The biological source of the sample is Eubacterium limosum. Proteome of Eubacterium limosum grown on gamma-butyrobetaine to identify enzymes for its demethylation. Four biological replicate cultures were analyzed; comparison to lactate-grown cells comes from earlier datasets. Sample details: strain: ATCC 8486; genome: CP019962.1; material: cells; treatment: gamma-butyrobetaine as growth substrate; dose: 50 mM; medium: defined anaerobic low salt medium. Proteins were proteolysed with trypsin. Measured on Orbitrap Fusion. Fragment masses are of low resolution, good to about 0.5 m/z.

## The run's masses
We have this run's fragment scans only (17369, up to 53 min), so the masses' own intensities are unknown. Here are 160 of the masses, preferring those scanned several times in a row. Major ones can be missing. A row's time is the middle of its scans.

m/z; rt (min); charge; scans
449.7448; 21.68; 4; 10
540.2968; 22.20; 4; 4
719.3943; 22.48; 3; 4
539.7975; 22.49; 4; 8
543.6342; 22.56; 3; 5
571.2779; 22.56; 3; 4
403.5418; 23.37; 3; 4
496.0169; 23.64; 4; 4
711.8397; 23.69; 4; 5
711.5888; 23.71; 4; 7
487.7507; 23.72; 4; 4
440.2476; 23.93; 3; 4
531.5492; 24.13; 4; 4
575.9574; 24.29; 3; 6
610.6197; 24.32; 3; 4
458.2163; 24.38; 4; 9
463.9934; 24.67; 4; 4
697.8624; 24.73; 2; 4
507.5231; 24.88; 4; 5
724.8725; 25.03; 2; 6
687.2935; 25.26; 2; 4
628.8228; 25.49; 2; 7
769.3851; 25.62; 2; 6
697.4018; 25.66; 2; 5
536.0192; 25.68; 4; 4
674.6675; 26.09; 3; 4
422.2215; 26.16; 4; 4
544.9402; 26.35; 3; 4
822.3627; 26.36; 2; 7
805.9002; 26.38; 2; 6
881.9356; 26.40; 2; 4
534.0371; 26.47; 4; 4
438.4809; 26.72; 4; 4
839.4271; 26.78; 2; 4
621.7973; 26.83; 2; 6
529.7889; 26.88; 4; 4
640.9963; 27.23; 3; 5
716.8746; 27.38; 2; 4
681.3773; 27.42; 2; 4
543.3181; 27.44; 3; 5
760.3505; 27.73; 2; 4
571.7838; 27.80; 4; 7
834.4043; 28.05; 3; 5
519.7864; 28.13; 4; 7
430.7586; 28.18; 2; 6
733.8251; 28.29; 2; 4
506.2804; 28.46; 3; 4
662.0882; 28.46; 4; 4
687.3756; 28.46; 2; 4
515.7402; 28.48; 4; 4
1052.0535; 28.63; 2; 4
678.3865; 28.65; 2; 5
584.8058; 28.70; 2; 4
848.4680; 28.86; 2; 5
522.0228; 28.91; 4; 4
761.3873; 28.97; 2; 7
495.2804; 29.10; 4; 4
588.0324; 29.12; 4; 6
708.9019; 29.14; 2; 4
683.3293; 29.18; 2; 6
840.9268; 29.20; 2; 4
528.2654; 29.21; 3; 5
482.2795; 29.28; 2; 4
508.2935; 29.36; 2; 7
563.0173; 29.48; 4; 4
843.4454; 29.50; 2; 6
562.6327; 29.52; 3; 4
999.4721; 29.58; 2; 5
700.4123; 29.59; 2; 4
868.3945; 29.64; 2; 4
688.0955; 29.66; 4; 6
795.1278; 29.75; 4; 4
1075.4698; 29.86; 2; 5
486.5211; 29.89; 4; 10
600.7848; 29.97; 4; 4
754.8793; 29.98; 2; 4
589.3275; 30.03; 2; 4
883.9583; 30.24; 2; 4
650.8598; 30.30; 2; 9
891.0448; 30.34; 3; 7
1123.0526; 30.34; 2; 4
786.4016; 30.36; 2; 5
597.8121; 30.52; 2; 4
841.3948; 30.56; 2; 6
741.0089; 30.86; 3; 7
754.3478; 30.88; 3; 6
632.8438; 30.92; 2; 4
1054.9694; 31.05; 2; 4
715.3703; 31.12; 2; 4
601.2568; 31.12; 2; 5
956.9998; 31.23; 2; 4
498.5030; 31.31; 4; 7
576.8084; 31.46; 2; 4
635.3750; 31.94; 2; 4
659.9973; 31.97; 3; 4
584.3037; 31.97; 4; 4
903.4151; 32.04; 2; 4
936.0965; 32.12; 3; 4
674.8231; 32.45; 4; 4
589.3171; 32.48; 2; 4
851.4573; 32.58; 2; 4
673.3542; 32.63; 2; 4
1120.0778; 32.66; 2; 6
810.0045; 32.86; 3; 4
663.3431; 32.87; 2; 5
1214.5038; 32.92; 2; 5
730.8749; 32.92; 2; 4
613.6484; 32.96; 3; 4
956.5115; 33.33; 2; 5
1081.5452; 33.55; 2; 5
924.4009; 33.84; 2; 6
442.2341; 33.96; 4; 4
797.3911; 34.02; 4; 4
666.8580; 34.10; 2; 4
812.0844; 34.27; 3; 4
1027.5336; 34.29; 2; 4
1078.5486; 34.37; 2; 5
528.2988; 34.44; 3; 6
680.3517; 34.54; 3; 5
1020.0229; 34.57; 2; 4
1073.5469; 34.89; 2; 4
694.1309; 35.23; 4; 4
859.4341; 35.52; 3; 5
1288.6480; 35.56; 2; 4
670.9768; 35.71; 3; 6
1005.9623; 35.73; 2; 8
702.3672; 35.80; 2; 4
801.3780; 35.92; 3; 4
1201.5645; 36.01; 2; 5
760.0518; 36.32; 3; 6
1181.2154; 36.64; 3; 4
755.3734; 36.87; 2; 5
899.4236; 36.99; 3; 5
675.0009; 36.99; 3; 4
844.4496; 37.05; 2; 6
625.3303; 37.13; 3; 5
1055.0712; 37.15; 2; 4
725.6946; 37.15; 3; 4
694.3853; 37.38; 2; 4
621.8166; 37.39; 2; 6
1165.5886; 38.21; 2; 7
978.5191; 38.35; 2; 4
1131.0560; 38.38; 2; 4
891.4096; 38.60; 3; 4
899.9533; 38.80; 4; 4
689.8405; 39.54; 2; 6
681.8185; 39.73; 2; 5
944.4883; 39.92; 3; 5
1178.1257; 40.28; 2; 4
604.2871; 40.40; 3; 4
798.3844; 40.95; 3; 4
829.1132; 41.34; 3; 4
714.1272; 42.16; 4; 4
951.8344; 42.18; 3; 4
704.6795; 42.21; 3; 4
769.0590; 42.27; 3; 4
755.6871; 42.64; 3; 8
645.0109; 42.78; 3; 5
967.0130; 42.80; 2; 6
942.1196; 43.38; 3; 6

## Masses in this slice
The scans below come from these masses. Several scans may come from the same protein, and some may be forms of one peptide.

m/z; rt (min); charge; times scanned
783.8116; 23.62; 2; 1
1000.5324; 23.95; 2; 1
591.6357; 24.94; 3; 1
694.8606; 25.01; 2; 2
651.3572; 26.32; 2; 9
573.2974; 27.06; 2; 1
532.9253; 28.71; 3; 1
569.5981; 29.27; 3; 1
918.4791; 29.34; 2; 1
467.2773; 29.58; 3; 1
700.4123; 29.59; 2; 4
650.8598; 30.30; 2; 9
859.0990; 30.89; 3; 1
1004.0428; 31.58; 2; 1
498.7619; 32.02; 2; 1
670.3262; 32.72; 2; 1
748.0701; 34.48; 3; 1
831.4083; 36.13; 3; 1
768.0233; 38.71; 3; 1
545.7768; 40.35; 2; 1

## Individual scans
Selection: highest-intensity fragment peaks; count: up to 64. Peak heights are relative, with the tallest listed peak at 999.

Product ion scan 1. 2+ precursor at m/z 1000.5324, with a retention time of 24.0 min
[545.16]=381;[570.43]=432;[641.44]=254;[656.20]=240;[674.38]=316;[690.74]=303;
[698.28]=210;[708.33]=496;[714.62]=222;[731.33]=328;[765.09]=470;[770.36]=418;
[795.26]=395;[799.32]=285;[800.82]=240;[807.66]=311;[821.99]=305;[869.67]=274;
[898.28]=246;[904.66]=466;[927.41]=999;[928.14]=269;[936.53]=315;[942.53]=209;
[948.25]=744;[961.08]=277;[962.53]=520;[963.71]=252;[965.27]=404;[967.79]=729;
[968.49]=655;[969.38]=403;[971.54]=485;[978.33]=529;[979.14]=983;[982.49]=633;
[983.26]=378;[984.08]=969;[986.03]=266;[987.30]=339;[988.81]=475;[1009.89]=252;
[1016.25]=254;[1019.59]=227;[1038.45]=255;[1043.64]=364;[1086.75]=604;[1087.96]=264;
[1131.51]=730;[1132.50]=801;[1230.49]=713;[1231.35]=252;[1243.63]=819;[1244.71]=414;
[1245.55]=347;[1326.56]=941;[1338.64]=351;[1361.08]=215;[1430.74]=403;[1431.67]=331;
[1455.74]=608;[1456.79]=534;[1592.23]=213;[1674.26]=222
Identified fragments: 545.16: y_5; 674.38: y_6 +E; 1131.51: y_10; 1230.49: y_11 +V; 1430.74: y_13 +TV; 570.43: b_5; 770.36: b_7 +TV; 869.67: b_8 +V; 968.49: b_9 +V; 1326.56: b_12 +KDD; 1455.74: b_13 +E; 656.20: y_6-H2O or y_12-H2O^2+; 969.38: b_9 M+1; 1231.35: y_11 M+1; 1431.67: y_13 M+1; 1456.79: b_13 M+1
Match: VKENVTVVVKDDEPSVDK
Certainty: near certain, 99%
From: Phasin family protein (B2M23_01605, A0AAC9QRB7)

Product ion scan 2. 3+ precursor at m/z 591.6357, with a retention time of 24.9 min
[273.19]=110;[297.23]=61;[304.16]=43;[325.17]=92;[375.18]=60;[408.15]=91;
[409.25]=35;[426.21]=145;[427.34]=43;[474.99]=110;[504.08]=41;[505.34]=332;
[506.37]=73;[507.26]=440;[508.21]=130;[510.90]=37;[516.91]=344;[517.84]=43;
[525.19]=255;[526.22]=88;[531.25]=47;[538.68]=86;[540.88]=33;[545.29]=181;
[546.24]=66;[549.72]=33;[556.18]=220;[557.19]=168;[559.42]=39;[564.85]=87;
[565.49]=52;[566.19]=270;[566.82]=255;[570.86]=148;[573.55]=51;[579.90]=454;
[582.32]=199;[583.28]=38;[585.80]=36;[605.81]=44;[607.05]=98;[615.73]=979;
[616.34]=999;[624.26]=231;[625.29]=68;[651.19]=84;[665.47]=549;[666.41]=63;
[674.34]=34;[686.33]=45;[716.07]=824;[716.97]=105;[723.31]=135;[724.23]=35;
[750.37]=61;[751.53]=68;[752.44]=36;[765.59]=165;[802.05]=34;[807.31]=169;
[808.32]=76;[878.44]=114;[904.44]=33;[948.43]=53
Against scan 1, this peptide measures about 227.16 Da lighter. Recurring here: scan 1's y_5 and y_6. Moved by the same mass: scan 1's y_10 to 904.44 (y_8 here).
Identified fragments: 545.29: y_5; 273.19: y_5^2+; 674.34: y_6 +E; 904.44: y_8 +DD; 516.91: y_9^2+ +K; 566.19: y_10^2+ +V; 615.73: y_11^2+ +V; 665.47: y_12^2+ +V; 716.07: y_13^2+ +T; 765.59: y_14^2+ +V; 325.17: b_3-H2O; 525.19: b_5-H2O; 624.26: b_6-H2O; 723.31: b_7-H2O; 426.21: b_4-H2O or b_8-H2O^2+; 526.22: b_5-H2O M+1; 546.24: y_5 M+1; 724.23: b_7-H2O M+1
Match: ENVTVVVKDDEPSVDK
Certainty: near certain, 99%
From: Phasin family protein (B2M23_01605, A0AAC9QRB7)

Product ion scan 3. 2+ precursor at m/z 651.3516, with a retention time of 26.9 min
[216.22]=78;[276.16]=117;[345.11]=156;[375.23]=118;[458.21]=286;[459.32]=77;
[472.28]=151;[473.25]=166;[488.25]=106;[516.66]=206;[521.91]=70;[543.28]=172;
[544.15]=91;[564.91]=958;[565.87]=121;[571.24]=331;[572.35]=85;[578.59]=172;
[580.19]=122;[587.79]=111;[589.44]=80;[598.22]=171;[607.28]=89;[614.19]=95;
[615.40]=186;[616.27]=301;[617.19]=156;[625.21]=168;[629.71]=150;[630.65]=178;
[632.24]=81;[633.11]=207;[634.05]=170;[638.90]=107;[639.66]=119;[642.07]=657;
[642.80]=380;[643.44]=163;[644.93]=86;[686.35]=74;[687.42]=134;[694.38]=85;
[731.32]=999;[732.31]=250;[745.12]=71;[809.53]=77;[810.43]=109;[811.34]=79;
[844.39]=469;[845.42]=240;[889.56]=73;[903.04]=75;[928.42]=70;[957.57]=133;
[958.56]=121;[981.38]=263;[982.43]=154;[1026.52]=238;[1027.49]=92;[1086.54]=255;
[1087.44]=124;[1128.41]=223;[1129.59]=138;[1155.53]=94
Identified fragments: 276.16: y_2 +EK; 375.23: y_3 +V; 488.25: y_4 +L; 616.27: y_5 +Q; 731.32: y_6 +N(deam); 844.39: y_7 +I; 957.57: y_8 +L; 1086.54: y_9 +E; 216.22: b_2 +SQ; 345.11: b_3 +E; 458.21: b_4 +L; 571.24: b_5 +I; 686.35: b_6 +N(deam); 1026.52: b_9 +QLV; 1155.53: b_10 +E; 543.28: a_5; 642.07: precursor-H2O^2+; 459.32: b_4 M+1; 572.35: b_5 M+1; 617.19: y_5 M+1; 732.31: y_6 M+1; 845.42: y_7 M+1; 1027.49: b_9 M+1; 1087.44: y_9 M+1
Match: SQELIN(deam)QLVEK
Certainty: very likely, 95%
From: Phasin family protein (B2M23_01605, A0AAC9QRB7)

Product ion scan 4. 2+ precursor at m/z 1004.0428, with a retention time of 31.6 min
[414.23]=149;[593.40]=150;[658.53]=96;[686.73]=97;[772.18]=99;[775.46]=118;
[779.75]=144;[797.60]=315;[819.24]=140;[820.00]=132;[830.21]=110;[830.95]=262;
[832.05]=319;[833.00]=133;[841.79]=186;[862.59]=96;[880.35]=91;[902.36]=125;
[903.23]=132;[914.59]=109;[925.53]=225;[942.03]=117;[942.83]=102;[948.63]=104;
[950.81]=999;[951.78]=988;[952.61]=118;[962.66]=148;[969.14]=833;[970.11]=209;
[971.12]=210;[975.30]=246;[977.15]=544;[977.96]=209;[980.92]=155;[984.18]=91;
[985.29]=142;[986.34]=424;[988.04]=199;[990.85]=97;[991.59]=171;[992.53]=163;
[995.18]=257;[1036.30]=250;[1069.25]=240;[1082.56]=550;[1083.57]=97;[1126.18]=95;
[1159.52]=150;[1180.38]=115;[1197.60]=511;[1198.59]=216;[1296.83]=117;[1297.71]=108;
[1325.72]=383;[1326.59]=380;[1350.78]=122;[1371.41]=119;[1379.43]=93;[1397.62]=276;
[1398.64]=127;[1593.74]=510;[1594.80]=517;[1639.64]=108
Identified fragments: 658.53: y_6; 772.18: y_7 +N; 985.29: y_9 +VN; 1082.56: y_10 +P; 1197.60: y_11 +D; 1296.83: y_12 +V; 1397.62: y_13 +T; 1593.74: y_15 +PV; 797.60: y_15^2+; 414.23: b_4; 925.53: b_9; 593.40: b_6-NH3; 995.18: precursor-H2O^2+; 1083.57: y_10 M+1; 1198.59: y_11 M+1; 1297.71: y_12 M+1; 1398.64: y_13 M+1; 1594.80: y_15 M+1
Match: QTLAPVTVDPVNNPLEATK
Certainty: near certain, 99%
From: Major membrane immunogen, membrane-anchored lipoprotein (PTZ04_04120, A0ABT5UKI5)

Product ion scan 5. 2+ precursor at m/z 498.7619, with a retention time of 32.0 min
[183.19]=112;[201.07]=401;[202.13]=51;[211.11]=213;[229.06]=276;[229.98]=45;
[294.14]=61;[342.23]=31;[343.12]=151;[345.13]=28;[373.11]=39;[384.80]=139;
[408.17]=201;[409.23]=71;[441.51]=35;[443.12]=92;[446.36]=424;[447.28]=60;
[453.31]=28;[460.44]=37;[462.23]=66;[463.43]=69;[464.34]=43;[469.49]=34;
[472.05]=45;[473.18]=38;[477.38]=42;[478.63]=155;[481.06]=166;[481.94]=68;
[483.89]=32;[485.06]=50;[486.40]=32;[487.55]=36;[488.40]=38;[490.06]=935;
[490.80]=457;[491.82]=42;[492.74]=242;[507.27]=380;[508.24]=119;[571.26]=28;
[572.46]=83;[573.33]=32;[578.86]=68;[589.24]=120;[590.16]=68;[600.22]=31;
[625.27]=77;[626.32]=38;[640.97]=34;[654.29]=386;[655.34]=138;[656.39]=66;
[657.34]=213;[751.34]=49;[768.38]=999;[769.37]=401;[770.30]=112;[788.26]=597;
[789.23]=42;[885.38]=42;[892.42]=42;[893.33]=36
Identified fragments: 294.14: y_2 +FK; 408.17: y_3 +N; 507.27: y_4 +V; 654.29: y_5 +F; 768.38: y_6 +N; 384.80: y_6^2+; 229.06: b_2 +DL; 343.12: b_3 +N; 589.24: b_5 +FV; 751.34: y_6-NH3; 211.11: b_2-H2O; 571.26: b_5-H2O; 201.07: a_2; 462.23: a_4; 409.23: y_3 M+1; 508.24: y_4 M+1; 655.34: y_5 M+1; 769.37: y_6 M+1
Match: DLNFVNFK
Certainty: near certain, 99%
From: Penicillin-binding transpeptidase domain-containing protein (PTZ04_07860, A0ABT5UNA4)

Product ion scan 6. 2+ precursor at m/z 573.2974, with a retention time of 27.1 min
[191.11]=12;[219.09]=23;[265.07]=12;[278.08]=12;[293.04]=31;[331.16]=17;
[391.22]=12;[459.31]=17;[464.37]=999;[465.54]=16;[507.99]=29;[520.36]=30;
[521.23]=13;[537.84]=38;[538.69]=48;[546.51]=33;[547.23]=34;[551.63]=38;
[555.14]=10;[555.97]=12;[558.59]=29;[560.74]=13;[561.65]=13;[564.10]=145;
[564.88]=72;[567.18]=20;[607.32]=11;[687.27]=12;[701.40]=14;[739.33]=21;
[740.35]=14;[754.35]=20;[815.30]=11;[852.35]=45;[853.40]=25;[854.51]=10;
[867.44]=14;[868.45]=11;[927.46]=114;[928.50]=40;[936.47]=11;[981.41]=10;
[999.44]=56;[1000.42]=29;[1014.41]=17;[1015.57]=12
Identified fragments: 331.16: y_3 +AIK; 927.46: y_8; 464.37: y_8^2+; 507.99: y_9^2+ +S; 219.09: b_2 +MS; 687.27: b_6; 815.30: b_7 +Q; 999.44: b_9 +AI; 564.10: precursor-H2O^2+; 928.50: y_8 M+1; 1000.42: b_9 M+1
Match: MSPEELQAIK
Certainty: near certain, 99%
From: Phasin family protein (B2M23_01605, A0AAC9QRB7)

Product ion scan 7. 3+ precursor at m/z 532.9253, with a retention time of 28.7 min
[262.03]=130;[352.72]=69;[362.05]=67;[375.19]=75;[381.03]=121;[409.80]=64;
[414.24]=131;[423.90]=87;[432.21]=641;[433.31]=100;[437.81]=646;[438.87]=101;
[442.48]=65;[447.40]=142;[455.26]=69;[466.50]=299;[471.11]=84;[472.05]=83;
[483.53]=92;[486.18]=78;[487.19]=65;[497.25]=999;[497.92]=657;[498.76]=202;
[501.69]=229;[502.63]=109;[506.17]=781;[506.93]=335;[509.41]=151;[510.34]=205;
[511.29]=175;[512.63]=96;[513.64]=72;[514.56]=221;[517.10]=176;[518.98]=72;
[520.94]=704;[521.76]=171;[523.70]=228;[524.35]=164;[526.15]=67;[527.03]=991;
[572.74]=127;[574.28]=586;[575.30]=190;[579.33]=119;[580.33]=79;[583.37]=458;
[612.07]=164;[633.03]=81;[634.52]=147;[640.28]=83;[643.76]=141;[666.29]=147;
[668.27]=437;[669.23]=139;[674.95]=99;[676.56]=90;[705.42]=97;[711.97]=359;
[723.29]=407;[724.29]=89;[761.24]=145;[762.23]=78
Identified fragments: 262.03: y_2 +SR; 375.19: y_3 +L; 432.21: y_4 +G; 579.33: y_5 +F; 666.29: y_6 +S; 723.29: y_7 +G; 362.05: y_7^2+; 447.40: y_9^2+ +GL; 352.72: b_6^2+; 761.24: b_7 +G; 437.81: b_8^2+ +L; 466.50: b_9^2+ +G; 583.37: b_11^2+ +SF; 612.07: b_12^2+ +G; 668.27: b_13^2+ +L; 711.97: b_14^2+ +S; 414.24: y_4-H2O; 409.80: y_8-H2O^2+; 455.26: b_4-H2O; 526.15: b_5-H2O; 433.31: y_4 M+1; 724.29: y_7 M+1; 762.23: b_7 M+1
Match: HTAYAC(cam)GLGSFGLSR
Certainty: near certain, 99%
From: Epoxyqueuosine reductase (queG_2, A0A6N3G9N4)

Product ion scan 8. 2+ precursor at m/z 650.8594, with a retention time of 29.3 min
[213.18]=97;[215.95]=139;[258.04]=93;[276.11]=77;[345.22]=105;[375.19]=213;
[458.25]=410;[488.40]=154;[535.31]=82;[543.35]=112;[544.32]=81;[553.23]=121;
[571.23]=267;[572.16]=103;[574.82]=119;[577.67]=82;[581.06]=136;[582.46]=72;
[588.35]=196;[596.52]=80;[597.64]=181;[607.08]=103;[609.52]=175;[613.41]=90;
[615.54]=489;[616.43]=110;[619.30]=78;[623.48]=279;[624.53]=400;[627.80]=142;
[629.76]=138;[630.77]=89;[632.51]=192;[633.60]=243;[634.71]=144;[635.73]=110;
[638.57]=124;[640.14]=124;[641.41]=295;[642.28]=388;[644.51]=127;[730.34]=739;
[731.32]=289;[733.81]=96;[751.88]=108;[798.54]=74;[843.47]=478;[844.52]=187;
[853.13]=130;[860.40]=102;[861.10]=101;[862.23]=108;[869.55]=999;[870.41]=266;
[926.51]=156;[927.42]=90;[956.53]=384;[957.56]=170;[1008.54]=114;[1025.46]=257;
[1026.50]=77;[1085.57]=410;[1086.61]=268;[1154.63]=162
Relative to scan 3, this peptide measures about 0.98 Da lighter. The peaks in common include that scan's b_2, b_3, b_4, b_5, y_2, y_3 and y_4.
Identified fragments: 276.11: y_2 +EK; 375.19: y_3 +V; 488.40: y_4 +L; 730.34: y_6 +NQ; 843.47: y_7 +I; 956.53: y_8 +L; 1085.57: y_9 +E; 215.95: b_2 +SQ; 345.22: b_3 +E; 458.25: b_4 +L; 571.23: b_5 +I; 926.51: b_8 +NQL; 1025.46: b_9 +V; 1154.63: b_10 +E; 553.23: b_5-H2O; 1008.54: b_9-NH3; 543.35: y_9^2+ or a_5; 642.28: precursor-H2O^2+; 572.16: b_5 M+1; 731.32: y_6 M+1; 844.52: y_7 M+1; 927.42: b_8 M+1; 957.56: y_8 M+1; 1026.50: b_9 M+1; 1086.61: y_9 M+1
Match: SQELINQLVEK
Certainty: near certain, 99%
From: Phasin family protein (B2M23_01605, A0AAC9QRB7)

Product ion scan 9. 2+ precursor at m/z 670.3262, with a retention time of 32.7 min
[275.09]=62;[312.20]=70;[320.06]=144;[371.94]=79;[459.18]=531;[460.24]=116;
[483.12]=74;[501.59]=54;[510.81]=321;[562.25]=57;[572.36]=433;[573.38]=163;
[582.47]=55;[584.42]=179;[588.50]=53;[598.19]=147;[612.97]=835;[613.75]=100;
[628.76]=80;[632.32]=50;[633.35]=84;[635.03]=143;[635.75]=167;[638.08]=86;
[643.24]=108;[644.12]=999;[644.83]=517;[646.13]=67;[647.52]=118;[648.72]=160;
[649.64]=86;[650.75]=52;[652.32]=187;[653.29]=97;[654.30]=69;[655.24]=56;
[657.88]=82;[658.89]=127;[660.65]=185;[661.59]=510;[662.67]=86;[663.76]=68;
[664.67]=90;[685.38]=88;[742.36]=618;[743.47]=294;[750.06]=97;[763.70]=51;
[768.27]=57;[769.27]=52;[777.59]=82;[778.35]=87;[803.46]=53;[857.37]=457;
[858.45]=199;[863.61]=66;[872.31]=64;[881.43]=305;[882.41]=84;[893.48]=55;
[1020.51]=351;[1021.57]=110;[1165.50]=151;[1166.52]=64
Identified fragments: 312.20: y_2 +HR; 459.18: y_3 +F; 572.36: y_4 +I; 685.38: y_5 +L; 742.36: y_6 +G; 371.94: y_6^2+; 857.37: y_7 +D; 1020.51: y_8 +Y; 510.81: y_8^2+; 584.42: y_9^2+ +F; 612.97: y_10^2+ +G; 320.06: b_3 +DGF; 483.12: b_4 +Y; 598.19: b_5 +D; 655.24: b_6 +G; 768.27: b_7 +L; 881.43: b_8 +I; 1165.50: b_10 +FH; 661.59: precursor-H2O^2+; 460.24: y_3 M+1; 573.38: y_4 M+1; 743.47: y_6 M+1; 858.45: y_7 M+1; 882.41: b_8 M+1; 1021.57: y_8 M+1; 1166.52: b_10 M+1
Match: DGFYDGLIFHR
Certainty: near certain, 99%
From: Peptidyl-prolyl cis-trans isomerase (B2M23_10255, A0AAC9QU10)

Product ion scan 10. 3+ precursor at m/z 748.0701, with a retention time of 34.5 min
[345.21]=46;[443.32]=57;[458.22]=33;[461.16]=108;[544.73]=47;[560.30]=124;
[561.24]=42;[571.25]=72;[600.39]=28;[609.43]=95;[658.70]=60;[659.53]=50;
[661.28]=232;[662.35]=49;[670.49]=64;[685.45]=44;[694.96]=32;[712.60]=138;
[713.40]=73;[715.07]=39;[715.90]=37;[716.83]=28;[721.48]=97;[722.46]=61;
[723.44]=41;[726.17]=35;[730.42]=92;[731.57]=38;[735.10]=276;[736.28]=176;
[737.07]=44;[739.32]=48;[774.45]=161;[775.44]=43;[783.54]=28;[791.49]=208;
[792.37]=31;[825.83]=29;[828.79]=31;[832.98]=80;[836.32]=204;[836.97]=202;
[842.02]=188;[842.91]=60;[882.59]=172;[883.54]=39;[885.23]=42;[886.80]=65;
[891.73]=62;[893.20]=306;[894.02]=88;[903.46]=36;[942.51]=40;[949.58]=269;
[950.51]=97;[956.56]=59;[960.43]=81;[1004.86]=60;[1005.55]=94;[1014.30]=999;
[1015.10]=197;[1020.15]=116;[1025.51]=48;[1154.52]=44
Relative to scan 8, the neutral mass is about 941.48 Da heavier. Recurring here: scan 8's b_3, b_4, b_5, b_9 and b_10.
Identified fragments: 461.16: y_4; 560.30: y_5 +V; 661.28: y_6 +T; 774.45: y_7 +L; 903.46: y_8 +E; 960.43: y_9 +G; 544.73: y_10^2+ +K; 609.43: y_11^2+ +E; 658.70: y_12^2+ +V; 836.32: y_15^2+ +NQL; 893.20: y_16^2+ +I; 949.58: y_17^2+ +L; 1014.30: y_18^2+ +E; 345.21: b_3 +SQE; 458.22: b_4 +L; 571.25: b_5 +I; 1025.51: b_9; 1154.52: b_10 +E; 735.10: b_13^2+ +KGE; 791.49: b_14^2+ +L; 842.02: b_15^2+ +T; 1020.15: b_18^2+ +VEQ; 942.51: y_9-H2O; 882.59: b_16-H2O^2+; 561.24: y_5 M+1; 662.35: y_6 M+1; 775.44: y_7 M+1
Match: SQELINQLVEKGELTVEQGK
Certainty: near certain, 99%
From: Phasin family protein (B2M23_01605, A0AAC9QRB7)

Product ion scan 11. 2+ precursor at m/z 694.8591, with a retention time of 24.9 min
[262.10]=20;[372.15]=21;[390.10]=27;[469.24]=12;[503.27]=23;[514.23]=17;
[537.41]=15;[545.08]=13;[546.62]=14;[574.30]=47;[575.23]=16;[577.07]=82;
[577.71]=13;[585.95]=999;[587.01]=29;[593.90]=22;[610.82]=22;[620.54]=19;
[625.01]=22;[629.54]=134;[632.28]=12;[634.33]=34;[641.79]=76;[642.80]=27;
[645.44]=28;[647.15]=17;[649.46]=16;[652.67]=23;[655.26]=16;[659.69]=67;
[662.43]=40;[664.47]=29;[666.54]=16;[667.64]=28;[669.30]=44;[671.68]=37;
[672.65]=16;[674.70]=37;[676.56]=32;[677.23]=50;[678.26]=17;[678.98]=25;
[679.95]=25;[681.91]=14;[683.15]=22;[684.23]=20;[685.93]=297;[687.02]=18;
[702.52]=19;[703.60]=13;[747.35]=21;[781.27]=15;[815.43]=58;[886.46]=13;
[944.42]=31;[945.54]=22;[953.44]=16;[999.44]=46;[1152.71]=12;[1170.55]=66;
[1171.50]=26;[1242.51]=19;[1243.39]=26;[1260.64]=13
Compared with scan 6, this peptide measures about 243.12 Da heavier. Recurring here: scan 6's b_9. Moved by the same mass, divided by the ion's charge: that scan's y_3 to 574.30 (y_5 here), y_8 to 1170.55 (y_10 here), y_8^2+ to 585.95 (y_10^2+ here), y_9^2+ to 629.54 (y_11^2+ here).
Identified fragments: 262.10: y_2 +DK; 390.10: y_3 +K; 503.27: y_4 +I; 574.30: y_5 +A; 944.42: y_8 +ELQ; 1170.55: y_10 +PE; 585.95: y_10^2+; 629.54: y_11^2+ +S; 999.44: b_9; 1242.51: b_11 +KD; 372.15: y_3-H2O; 577.07: y_10-H2O^2+; 669.30: b_6-H2O; 685.93: precursor-H2O^2+; 575.23: y_5 M+1; 945.54: y_8 M+1; 1171.50: y_10 M+1
Match: MSPEELQAIKDK
Certainty: near certain, 99%
From: Phasin family protein (B2M23_01605, A0AAC9QRB7)

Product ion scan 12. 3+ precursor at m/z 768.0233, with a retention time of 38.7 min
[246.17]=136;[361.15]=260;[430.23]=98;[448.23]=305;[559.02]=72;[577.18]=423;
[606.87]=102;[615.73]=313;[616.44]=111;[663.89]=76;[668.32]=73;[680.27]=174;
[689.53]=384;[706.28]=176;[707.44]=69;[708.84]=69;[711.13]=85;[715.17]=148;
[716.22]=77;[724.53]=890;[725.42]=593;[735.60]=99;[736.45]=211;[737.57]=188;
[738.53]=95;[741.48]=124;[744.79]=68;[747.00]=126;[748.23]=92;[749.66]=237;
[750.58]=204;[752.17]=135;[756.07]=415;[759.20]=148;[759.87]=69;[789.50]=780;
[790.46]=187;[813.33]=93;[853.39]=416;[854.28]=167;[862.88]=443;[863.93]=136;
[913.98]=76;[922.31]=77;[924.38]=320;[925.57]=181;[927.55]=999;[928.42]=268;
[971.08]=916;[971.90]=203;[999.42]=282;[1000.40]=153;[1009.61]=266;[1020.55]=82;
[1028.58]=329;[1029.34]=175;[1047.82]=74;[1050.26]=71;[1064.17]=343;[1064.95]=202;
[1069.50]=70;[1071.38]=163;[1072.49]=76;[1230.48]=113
Identified fragments: no assignments
Match: not identified

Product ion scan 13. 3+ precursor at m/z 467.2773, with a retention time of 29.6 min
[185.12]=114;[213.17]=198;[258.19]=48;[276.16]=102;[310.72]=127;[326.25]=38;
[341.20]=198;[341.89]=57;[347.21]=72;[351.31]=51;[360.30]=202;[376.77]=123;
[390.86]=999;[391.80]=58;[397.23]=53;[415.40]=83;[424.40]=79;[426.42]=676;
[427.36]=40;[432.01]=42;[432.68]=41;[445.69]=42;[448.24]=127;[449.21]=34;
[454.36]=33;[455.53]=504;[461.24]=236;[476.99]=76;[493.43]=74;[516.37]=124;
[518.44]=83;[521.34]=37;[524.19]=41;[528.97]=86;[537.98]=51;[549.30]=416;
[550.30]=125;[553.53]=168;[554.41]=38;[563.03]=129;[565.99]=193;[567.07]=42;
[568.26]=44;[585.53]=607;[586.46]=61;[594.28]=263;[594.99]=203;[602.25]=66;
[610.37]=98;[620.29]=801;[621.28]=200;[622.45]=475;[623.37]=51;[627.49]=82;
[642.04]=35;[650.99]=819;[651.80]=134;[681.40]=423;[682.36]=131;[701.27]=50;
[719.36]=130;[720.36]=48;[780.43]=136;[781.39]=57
Identified fragments: 276.16: y_2 +EK; 347.21: y_3 +A; 448.24: y_4 +T; 549.30: y_5 +T; 620.29: y_6 +A; 310.72: y_6^2+; 719.36: y_7 +V; 360.30: y_7^2+; 424.40: y_9^2+ +GA; 537.98: y_12^2+ +AGV; 594.28: y_13^2+ +L; 650.99: y_14^2+ +L; 213.17: b_2 +VL; 326.25: b_3 +L; 397.23: b_4 +A; 454.36: b_5 +G; 610.37: b_7 +VG; 681.40: b_8 +A; 341.20: b_8^2+; 780.43: b_9 +V; 390.86: b_9^2+; 426.42: b_10^2+ +A; 563.03: b_13^2+ +TTA; 627.49: b_14^2+ +E; 258.19: y_2-H2O; 415.40: y_9-H2O^2+; 528.97: y_12-H2O^2+; 518.44: b_12-H2O^2+; 185.12: a_2; 461.24: precursor-H2O^3+; 449.21: y_4 M+1; 550.30: y_5 M+1; 621.28: y_6 M+1; 682.36: b_8 M+1; 720.36: y_7 M+1; 781.39: b_9 M+1
Match: VLLAGVGAVATTAEK
Certainty: near certain, 99%
From: Phasin family protein (B2M23_01605, A0AAC9QRB7)

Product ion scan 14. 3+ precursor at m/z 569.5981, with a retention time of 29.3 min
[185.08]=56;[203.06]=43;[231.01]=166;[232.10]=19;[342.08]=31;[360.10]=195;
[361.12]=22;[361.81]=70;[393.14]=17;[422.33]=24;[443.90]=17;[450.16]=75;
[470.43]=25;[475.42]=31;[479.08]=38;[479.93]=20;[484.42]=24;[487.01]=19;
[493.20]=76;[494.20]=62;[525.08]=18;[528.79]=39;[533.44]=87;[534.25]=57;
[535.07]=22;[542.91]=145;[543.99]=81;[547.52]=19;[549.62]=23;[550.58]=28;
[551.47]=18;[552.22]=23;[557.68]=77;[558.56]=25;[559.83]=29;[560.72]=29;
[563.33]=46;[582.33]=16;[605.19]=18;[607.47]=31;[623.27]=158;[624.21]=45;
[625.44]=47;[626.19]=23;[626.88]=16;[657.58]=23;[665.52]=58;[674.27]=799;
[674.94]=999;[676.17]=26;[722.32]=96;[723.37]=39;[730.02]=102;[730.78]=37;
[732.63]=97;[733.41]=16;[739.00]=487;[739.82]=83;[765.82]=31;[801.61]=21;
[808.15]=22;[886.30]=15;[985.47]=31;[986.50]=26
Identified fragments: 393.14: y_3 +MDK; 623.27: y_5 +ET; 722.32: y_6 +V; 475.42: y_8^2+ +KV; 674.27: y_12^2+; 739.00: y_13^2+ +E; 231.01: b_2 +DD; 360.10: b_3 +E; 985.47: b_9; 542.91: b_10^2+ +V; 607.47: b_11^2+ +E; 730.02: y_13-H2O^2+; 342.08: b_3-H2O; 203.06: a_2; 361.12: b_3 M+1; 624.21: y_5 M+1
Match: DDEPSVDKVVETMDK
Certainty: near certain, 99%
From: Phasin family protein (B2M23_01605, A0AAC9QRB7)

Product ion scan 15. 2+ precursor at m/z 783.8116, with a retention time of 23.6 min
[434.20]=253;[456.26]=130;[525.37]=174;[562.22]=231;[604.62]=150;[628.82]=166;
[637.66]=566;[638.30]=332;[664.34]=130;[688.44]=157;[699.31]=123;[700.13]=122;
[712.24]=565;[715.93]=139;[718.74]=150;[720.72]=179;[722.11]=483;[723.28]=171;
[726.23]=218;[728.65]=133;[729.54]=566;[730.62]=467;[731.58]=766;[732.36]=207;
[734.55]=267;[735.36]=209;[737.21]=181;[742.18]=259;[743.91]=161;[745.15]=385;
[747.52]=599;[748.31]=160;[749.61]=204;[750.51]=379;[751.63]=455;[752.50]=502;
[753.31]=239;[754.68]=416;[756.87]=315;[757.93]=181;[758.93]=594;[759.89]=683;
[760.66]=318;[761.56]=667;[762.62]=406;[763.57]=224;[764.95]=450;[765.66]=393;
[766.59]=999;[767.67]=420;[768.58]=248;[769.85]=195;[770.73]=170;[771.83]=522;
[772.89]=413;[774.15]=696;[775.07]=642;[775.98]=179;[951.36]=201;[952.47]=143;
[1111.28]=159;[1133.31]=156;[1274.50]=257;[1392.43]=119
Identified fragments: 434.20: y_3 +C(cam)VR; 562.22: y_5 +GA; 722.11: y_6 +C(cam); 951.36: y_8 +TQ; 1111.28: y_9 +C(cam); 1274.50: y_10 +Y; 637.66: y_10^2+; 456.26: b_3 +YEY; 1133.31: b_9; 1392.43: b_11 +C(cam)V; 699.31: b_5-H2O; 723.28: y_6 M+1; 952.47: y_8 M+1
Match: YEYC(cam)TQC(cam)GAC(cam)VR
Certainty: very likely, 90%
From: Epoxyqueuosine reductase (queG_2, A0A6N3G9N4)

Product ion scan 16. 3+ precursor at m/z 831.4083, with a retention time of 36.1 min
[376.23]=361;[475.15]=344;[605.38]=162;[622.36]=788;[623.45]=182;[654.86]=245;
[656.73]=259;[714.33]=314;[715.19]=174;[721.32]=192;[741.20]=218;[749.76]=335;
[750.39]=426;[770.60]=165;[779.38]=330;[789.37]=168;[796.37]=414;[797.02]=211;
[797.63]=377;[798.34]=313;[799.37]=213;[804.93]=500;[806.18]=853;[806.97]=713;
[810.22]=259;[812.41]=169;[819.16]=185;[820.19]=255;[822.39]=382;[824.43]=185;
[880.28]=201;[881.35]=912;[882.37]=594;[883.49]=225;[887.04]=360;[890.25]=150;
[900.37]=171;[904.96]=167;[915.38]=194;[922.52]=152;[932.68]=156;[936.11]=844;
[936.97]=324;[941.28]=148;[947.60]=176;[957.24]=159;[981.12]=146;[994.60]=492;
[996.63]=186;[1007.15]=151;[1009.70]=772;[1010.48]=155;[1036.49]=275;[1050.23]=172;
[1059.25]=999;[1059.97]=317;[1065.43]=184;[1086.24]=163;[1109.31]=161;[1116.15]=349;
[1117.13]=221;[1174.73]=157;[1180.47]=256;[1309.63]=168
Identified fragments: 376.23: y_3 +NDK; 475.15: y_4 +V; 622.36: y_5 +F; 721.32: y_6 +V; 881.35: y_7 +C(cam); 994.60: y_8 +I; 1065.43: y_9 +A; 1180.47: y_10 +D; 654.86: y_12^2+ +GA; 900.37: y_16^2+; 957.24: y_17^2+ +L; 822.39: b_7; 656.73: b_12^2+; 714.33: b_13^2+ +D; 749.76: b_14^2+ +A; 806.18: b_15^2+ +I; 936.11: b_17^2+ +C(cam)V; 1009.70: b_18^2+ +F; 1059.25: b_19^2+ +V; 1116.15: b_20^2+ +N; 605.38: y_5-NH3; 1050.23: b_19-H2O^2+; 623.45: y_5 M+1; 882.37: y_7 M+1
Match: LDIHTLEYAQGADAIC(cam)VFVNDK
Certainty: near certain, 99%
From: 2-hydroxyacid dehydrogenase (PTZ04_05720, A0ABT5ULH1)

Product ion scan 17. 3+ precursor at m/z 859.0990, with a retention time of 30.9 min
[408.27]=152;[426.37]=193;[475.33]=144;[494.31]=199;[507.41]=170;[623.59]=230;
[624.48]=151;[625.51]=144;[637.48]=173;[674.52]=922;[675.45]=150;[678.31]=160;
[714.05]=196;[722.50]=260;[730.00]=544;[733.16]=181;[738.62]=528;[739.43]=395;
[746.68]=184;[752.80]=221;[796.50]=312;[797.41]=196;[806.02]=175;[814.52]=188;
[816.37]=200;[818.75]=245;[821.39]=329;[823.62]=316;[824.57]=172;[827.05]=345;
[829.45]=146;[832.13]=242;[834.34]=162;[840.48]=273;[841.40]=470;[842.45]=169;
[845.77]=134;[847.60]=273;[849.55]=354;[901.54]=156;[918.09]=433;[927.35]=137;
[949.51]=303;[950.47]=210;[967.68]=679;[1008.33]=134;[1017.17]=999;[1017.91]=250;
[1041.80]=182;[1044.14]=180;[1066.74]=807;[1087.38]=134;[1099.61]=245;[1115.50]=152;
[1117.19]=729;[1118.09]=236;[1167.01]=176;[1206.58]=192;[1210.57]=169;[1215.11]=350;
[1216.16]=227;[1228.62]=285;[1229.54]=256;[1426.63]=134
Relative to scan 2, this peptide measures about 802.39 Da heavier. Moved by the same mass, divided by the ion's charge: scan 2's y_5^2+ to 674.52 (y_12^2+ here), y_9^2+ to 918.09 (y_16^2+ here), y_10^2+ to 967.68 (y_17^2+ here), y_11^2+ to 1017.17 (y_18^2+ here), y_12^2+ to 1066.74 (y_19^2+ here).
Identified fragments: 494.31: y_4; 821.39: y_7 +VVE; 949.51: y_8 +K; 475.33: y_8^2+; 674.52: y_12^2+; 738.62: y_13^2+ +E; 796.50: y_14^2+ +D; 918.09: y_16^2+ +KD; 967.68: y_17^2+ +V; 1017.17: y_18^2+ +V; 1066.74: y_19^2+ +V; 1117.19: y_20^2+ +T; 816.37: y_22^3+ +NV; 1099.61: b_10; 1228.62: b_11 +E; 927.35: b_17^2+; 1041.80: b_19^2+ +VE; 1215.11: b_22^2+ +TMD; 1210.57: b_11-H2O; 950.47: y_8 M+1; 1229.54: b_11 M+1
Match: ENVTVVVKDDEPSVDKVVETMDK
Certainty: near certain, 99%
From: Phasin family protein (B2M23_01605, A0AAC9QRB7)

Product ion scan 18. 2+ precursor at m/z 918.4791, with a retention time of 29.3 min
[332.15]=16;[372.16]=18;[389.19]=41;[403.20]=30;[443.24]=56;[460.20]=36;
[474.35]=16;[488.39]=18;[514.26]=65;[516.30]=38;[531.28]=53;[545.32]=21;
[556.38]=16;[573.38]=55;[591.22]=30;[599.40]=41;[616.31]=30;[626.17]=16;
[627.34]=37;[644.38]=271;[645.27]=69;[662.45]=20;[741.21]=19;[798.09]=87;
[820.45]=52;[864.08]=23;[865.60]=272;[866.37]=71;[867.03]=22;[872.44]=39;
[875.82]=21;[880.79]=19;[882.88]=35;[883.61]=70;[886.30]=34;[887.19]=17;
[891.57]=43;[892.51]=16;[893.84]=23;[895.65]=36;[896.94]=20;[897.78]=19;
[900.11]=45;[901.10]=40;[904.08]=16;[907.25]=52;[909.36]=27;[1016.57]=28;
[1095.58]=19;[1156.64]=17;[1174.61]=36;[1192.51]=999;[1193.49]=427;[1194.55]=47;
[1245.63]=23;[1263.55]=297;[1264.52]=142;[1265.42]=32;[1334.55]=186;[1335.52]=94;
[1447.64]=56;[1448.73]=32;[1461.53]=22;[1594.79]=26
Identified fragments: 591.22: y_5; 820.45: y_8 +GTA; 907.25: y_9 +S; 1192.51: y_12 +PST; 1263.55: y_13 +A; 1334.55: y_14 +A; 1447.64: y_15 +I; 1594.79: y_16 +F; 798.09: y_16^2+; 389.19: b_3 +LQF; 644.38: b_6 +IAA; 1016.57: b_10; 1174.61: b_12 +GT; 1461.53: b_15 +ASE; 372.16: b_3-NH3; 627.34: b_6-NH3; 545.32: a_5; 616.31: a_6; 1193.49: y_12 M+1; 1264.52: y_13 M+1; 1335.52: y_14 M+1; 1448.73: y_15 M+1
Match: LQFIAAPSTSGTASEVTR
Certainty: near certain, 99%
From: Alcohol dehydrogenase (B2M23_12405, A0AAC9QV87)

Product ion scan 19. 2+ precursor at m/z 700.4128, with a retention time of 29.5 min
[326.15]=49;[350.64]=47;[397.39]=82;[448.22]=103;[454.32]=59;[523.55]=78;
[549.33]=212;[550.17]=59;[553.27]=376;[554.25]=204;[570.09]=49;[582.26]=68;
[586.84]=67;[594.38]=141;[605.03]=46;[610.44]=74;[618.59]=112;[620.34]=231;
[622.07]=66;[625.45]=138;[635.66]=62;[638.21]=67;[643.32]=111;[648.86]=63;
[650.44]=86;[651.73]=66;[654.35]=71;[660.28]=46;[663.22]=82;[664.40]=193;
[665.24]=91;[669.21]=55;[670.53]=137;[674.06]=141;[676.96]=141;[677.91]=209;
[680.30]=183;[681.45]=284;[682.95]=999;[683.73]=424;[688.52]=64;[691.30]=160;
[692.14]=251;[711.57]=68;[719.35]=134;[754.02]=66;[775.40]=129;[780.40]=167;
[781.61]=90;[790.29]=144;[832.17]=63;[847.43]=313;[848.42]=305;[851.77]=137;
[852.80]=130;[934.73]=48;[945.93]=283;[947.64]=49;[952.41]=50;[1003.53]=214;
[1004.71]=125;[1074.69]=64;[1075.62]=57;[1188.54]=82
Same neutral mass as scan 13, at another charge and at about the same time. Recurring here: scan 13's b_7, b_8, b_9, y_4, y_5, y_6, y_7 and y_13^2+.
Identified fragments: 448.22: y_4; 549.33: y_5 +T; 620.34: y_6 +A; 719.35: y_7 +V; 790.29: y_8 +A; 847.43: y_9 +G; 1003.53: y_11 +GV; 1074.69: y_12 +A; 594.38: y_13^2+ +L; 326.15: b_3 +VLL; 397.39: b_4 +A; 454.32: b_5 +G; 553.27: b_6 +V; 610.44: b_7 +G; 681.45: b_8 +A; 780.40: b_9 +V; 691.30: precursor-H2O^2+; 550.17: y_5 M+1; 1004.71: y_11 M+1
Match: VLLAGVGAVATTAEK
Certainty: near certain, 99%
From: Phasin family protein (B2M23_01605, A0AAC9QRB7)

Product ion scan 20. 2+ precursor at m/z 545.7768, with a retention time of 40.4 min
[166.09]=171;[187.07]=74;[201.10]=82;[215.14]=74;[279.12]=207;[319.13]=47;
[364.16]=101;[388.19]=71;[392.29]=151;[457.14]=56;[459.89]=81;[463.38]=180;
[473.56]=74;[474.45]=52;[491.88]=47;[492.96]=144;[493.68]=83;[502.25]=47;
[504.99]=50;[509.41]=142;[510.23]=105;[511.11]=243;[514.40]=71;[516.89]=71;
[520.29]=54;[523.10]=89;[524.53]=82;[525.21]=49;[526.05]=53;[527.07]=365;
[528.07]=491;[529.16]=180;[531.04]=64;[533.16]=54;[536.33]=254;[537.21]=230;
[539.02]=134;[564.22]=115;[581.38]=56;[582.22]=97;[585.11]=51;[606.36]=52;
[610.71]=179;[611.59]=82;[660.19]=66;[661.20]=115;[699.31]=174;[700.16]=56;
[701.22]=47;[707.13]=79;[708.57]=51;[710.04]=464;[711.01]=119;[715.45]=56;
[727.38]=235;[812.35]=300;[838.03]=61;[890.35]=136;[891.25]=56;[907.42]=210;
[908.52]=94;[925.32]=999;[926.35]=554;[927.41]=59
Identified fragments: 166.09: y_1 +F; 279.12: y_2 +L; 392.29: y_3 +I; 564.22: y_5 +GD; 727.38: y_6 +Y; 890.35: y_7 +Y; 201.10: b_2 +SI; 364.16: b_3 +Y; 527.07: b_4 +Y; 699.31: b_6 +GD; 812.35: b_7 +I; 925.32: b_8 +L; 907.42: b_8-H2O; 700.16: b_6 M+1; 891.25: y_7 M+1; 908.52: b_8-H2O M+1; 926.35: b_8 M+1
Match: SIYYGDILF
Certainty: near certain, 99%
From: Alcohol dehydrogenase (B2M23_12405, A0AAC9QV87)

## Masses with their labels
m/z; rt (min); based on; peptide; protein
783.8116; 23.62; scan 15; YEYC(cam)TQC(cam)GAC(cam)VR; Epoxyqueuosine reductase (A0A6N3G9N4)
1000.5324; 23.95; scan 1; VKENVTVVVKDDEPSVDK; Phasin family protein (A0AAC9QRB7)
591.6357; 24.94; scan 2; ENVTVVVKDDEPSVDK; Phasin family protein (A0AAC9QRB7)
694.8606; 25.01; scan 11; MSPEELQAIKDK; Phasin family protein (A0AAC9QRB7)
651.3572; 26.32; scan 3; SQELIN(deam)QLVEK; Phasin family protein (A0AAC9QRB7)
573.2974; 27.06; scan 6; MSPEELQAIK; Phasin family protein (A0AAC9QRB7)
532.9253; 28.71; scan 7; HTAYAC(cam)GLGSFGLSR; Epoxyqueuosine reductase (A0A6N3G9N4)
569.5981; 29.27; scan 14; DDEPSVDKVVETMDK; Phasin family protein (A0AAC9QRB7)
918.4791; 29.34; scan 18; LQFIAAPSTSGTASEVTR; Alcohol dehydrogenase (A0AAC9QV87)
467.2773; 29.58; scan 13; VLLAGVGAVATTAEK; Phasin family protein (A0AAC9QRB7)
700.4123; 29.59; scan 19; VLLAGVGAVATTAEK; Phasin family protein (A0AAC9QRB7)
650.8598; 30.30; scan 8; SQELINQLVEK; Phasin family protein (A0AAC9QRB7)
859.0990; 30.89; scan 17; ENVTVVVKDDEPSVDKVVETMDK; Phasin family protein (A0AAC9QRB7)
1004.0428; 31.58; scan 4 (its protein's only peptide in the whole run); QTLAPVTVDPVNNPLEATK; Major membrane immunogen, membrane-anchored lipoprotein (A0ABT5UKI5) (rests on one peptide)
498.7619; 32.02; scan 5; DLNFVNFK; Penicillin-binding transpeptidase domain-containing protein (A0ABT5UNA4)
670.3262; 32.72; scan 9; DGFYDGLIFHR; Peptidyl-prolyl cis-trans isomerase (A0AAC9QU10)
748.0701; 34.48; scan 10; SQELINQLVEKGELTVEQGK; Phasin family protein (A0AAC9QRB7)
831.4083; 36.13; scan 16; LDIHTLEYAQGADAIC(cam)VFVNDK; 2-hydroxyacid dehydrogenase (A0ABT5ULH1)
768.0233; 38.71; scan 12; not assigned; -
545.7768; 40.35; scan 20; SIYYGDILF; Alcohol dehydrogenase (A0AAC9QV87)

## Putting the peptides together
- Scans 1, 2, 3, 6, 8, 10, 11, 13, 14, 17 and 19: 9 peptides of Phasin family protein (B2M23_01605, A0AAC9QRB7). These scans cover residues 13-47 and 61-97 of its 115 residues.
- Scans 7 and 15: 2 peptides of Epoxyqueuosine reductase (queG_2, A0A6N3G9N4). These scans cover residues 170-184 and 216-227 of its 284 residues.
- Scans 18 and 20: 2 peptides of Alcohol dehydrogenase (B2M23_12405, A0AAC9QV87). These scans cover residues 129-146 and 371-379 of its 379 residues.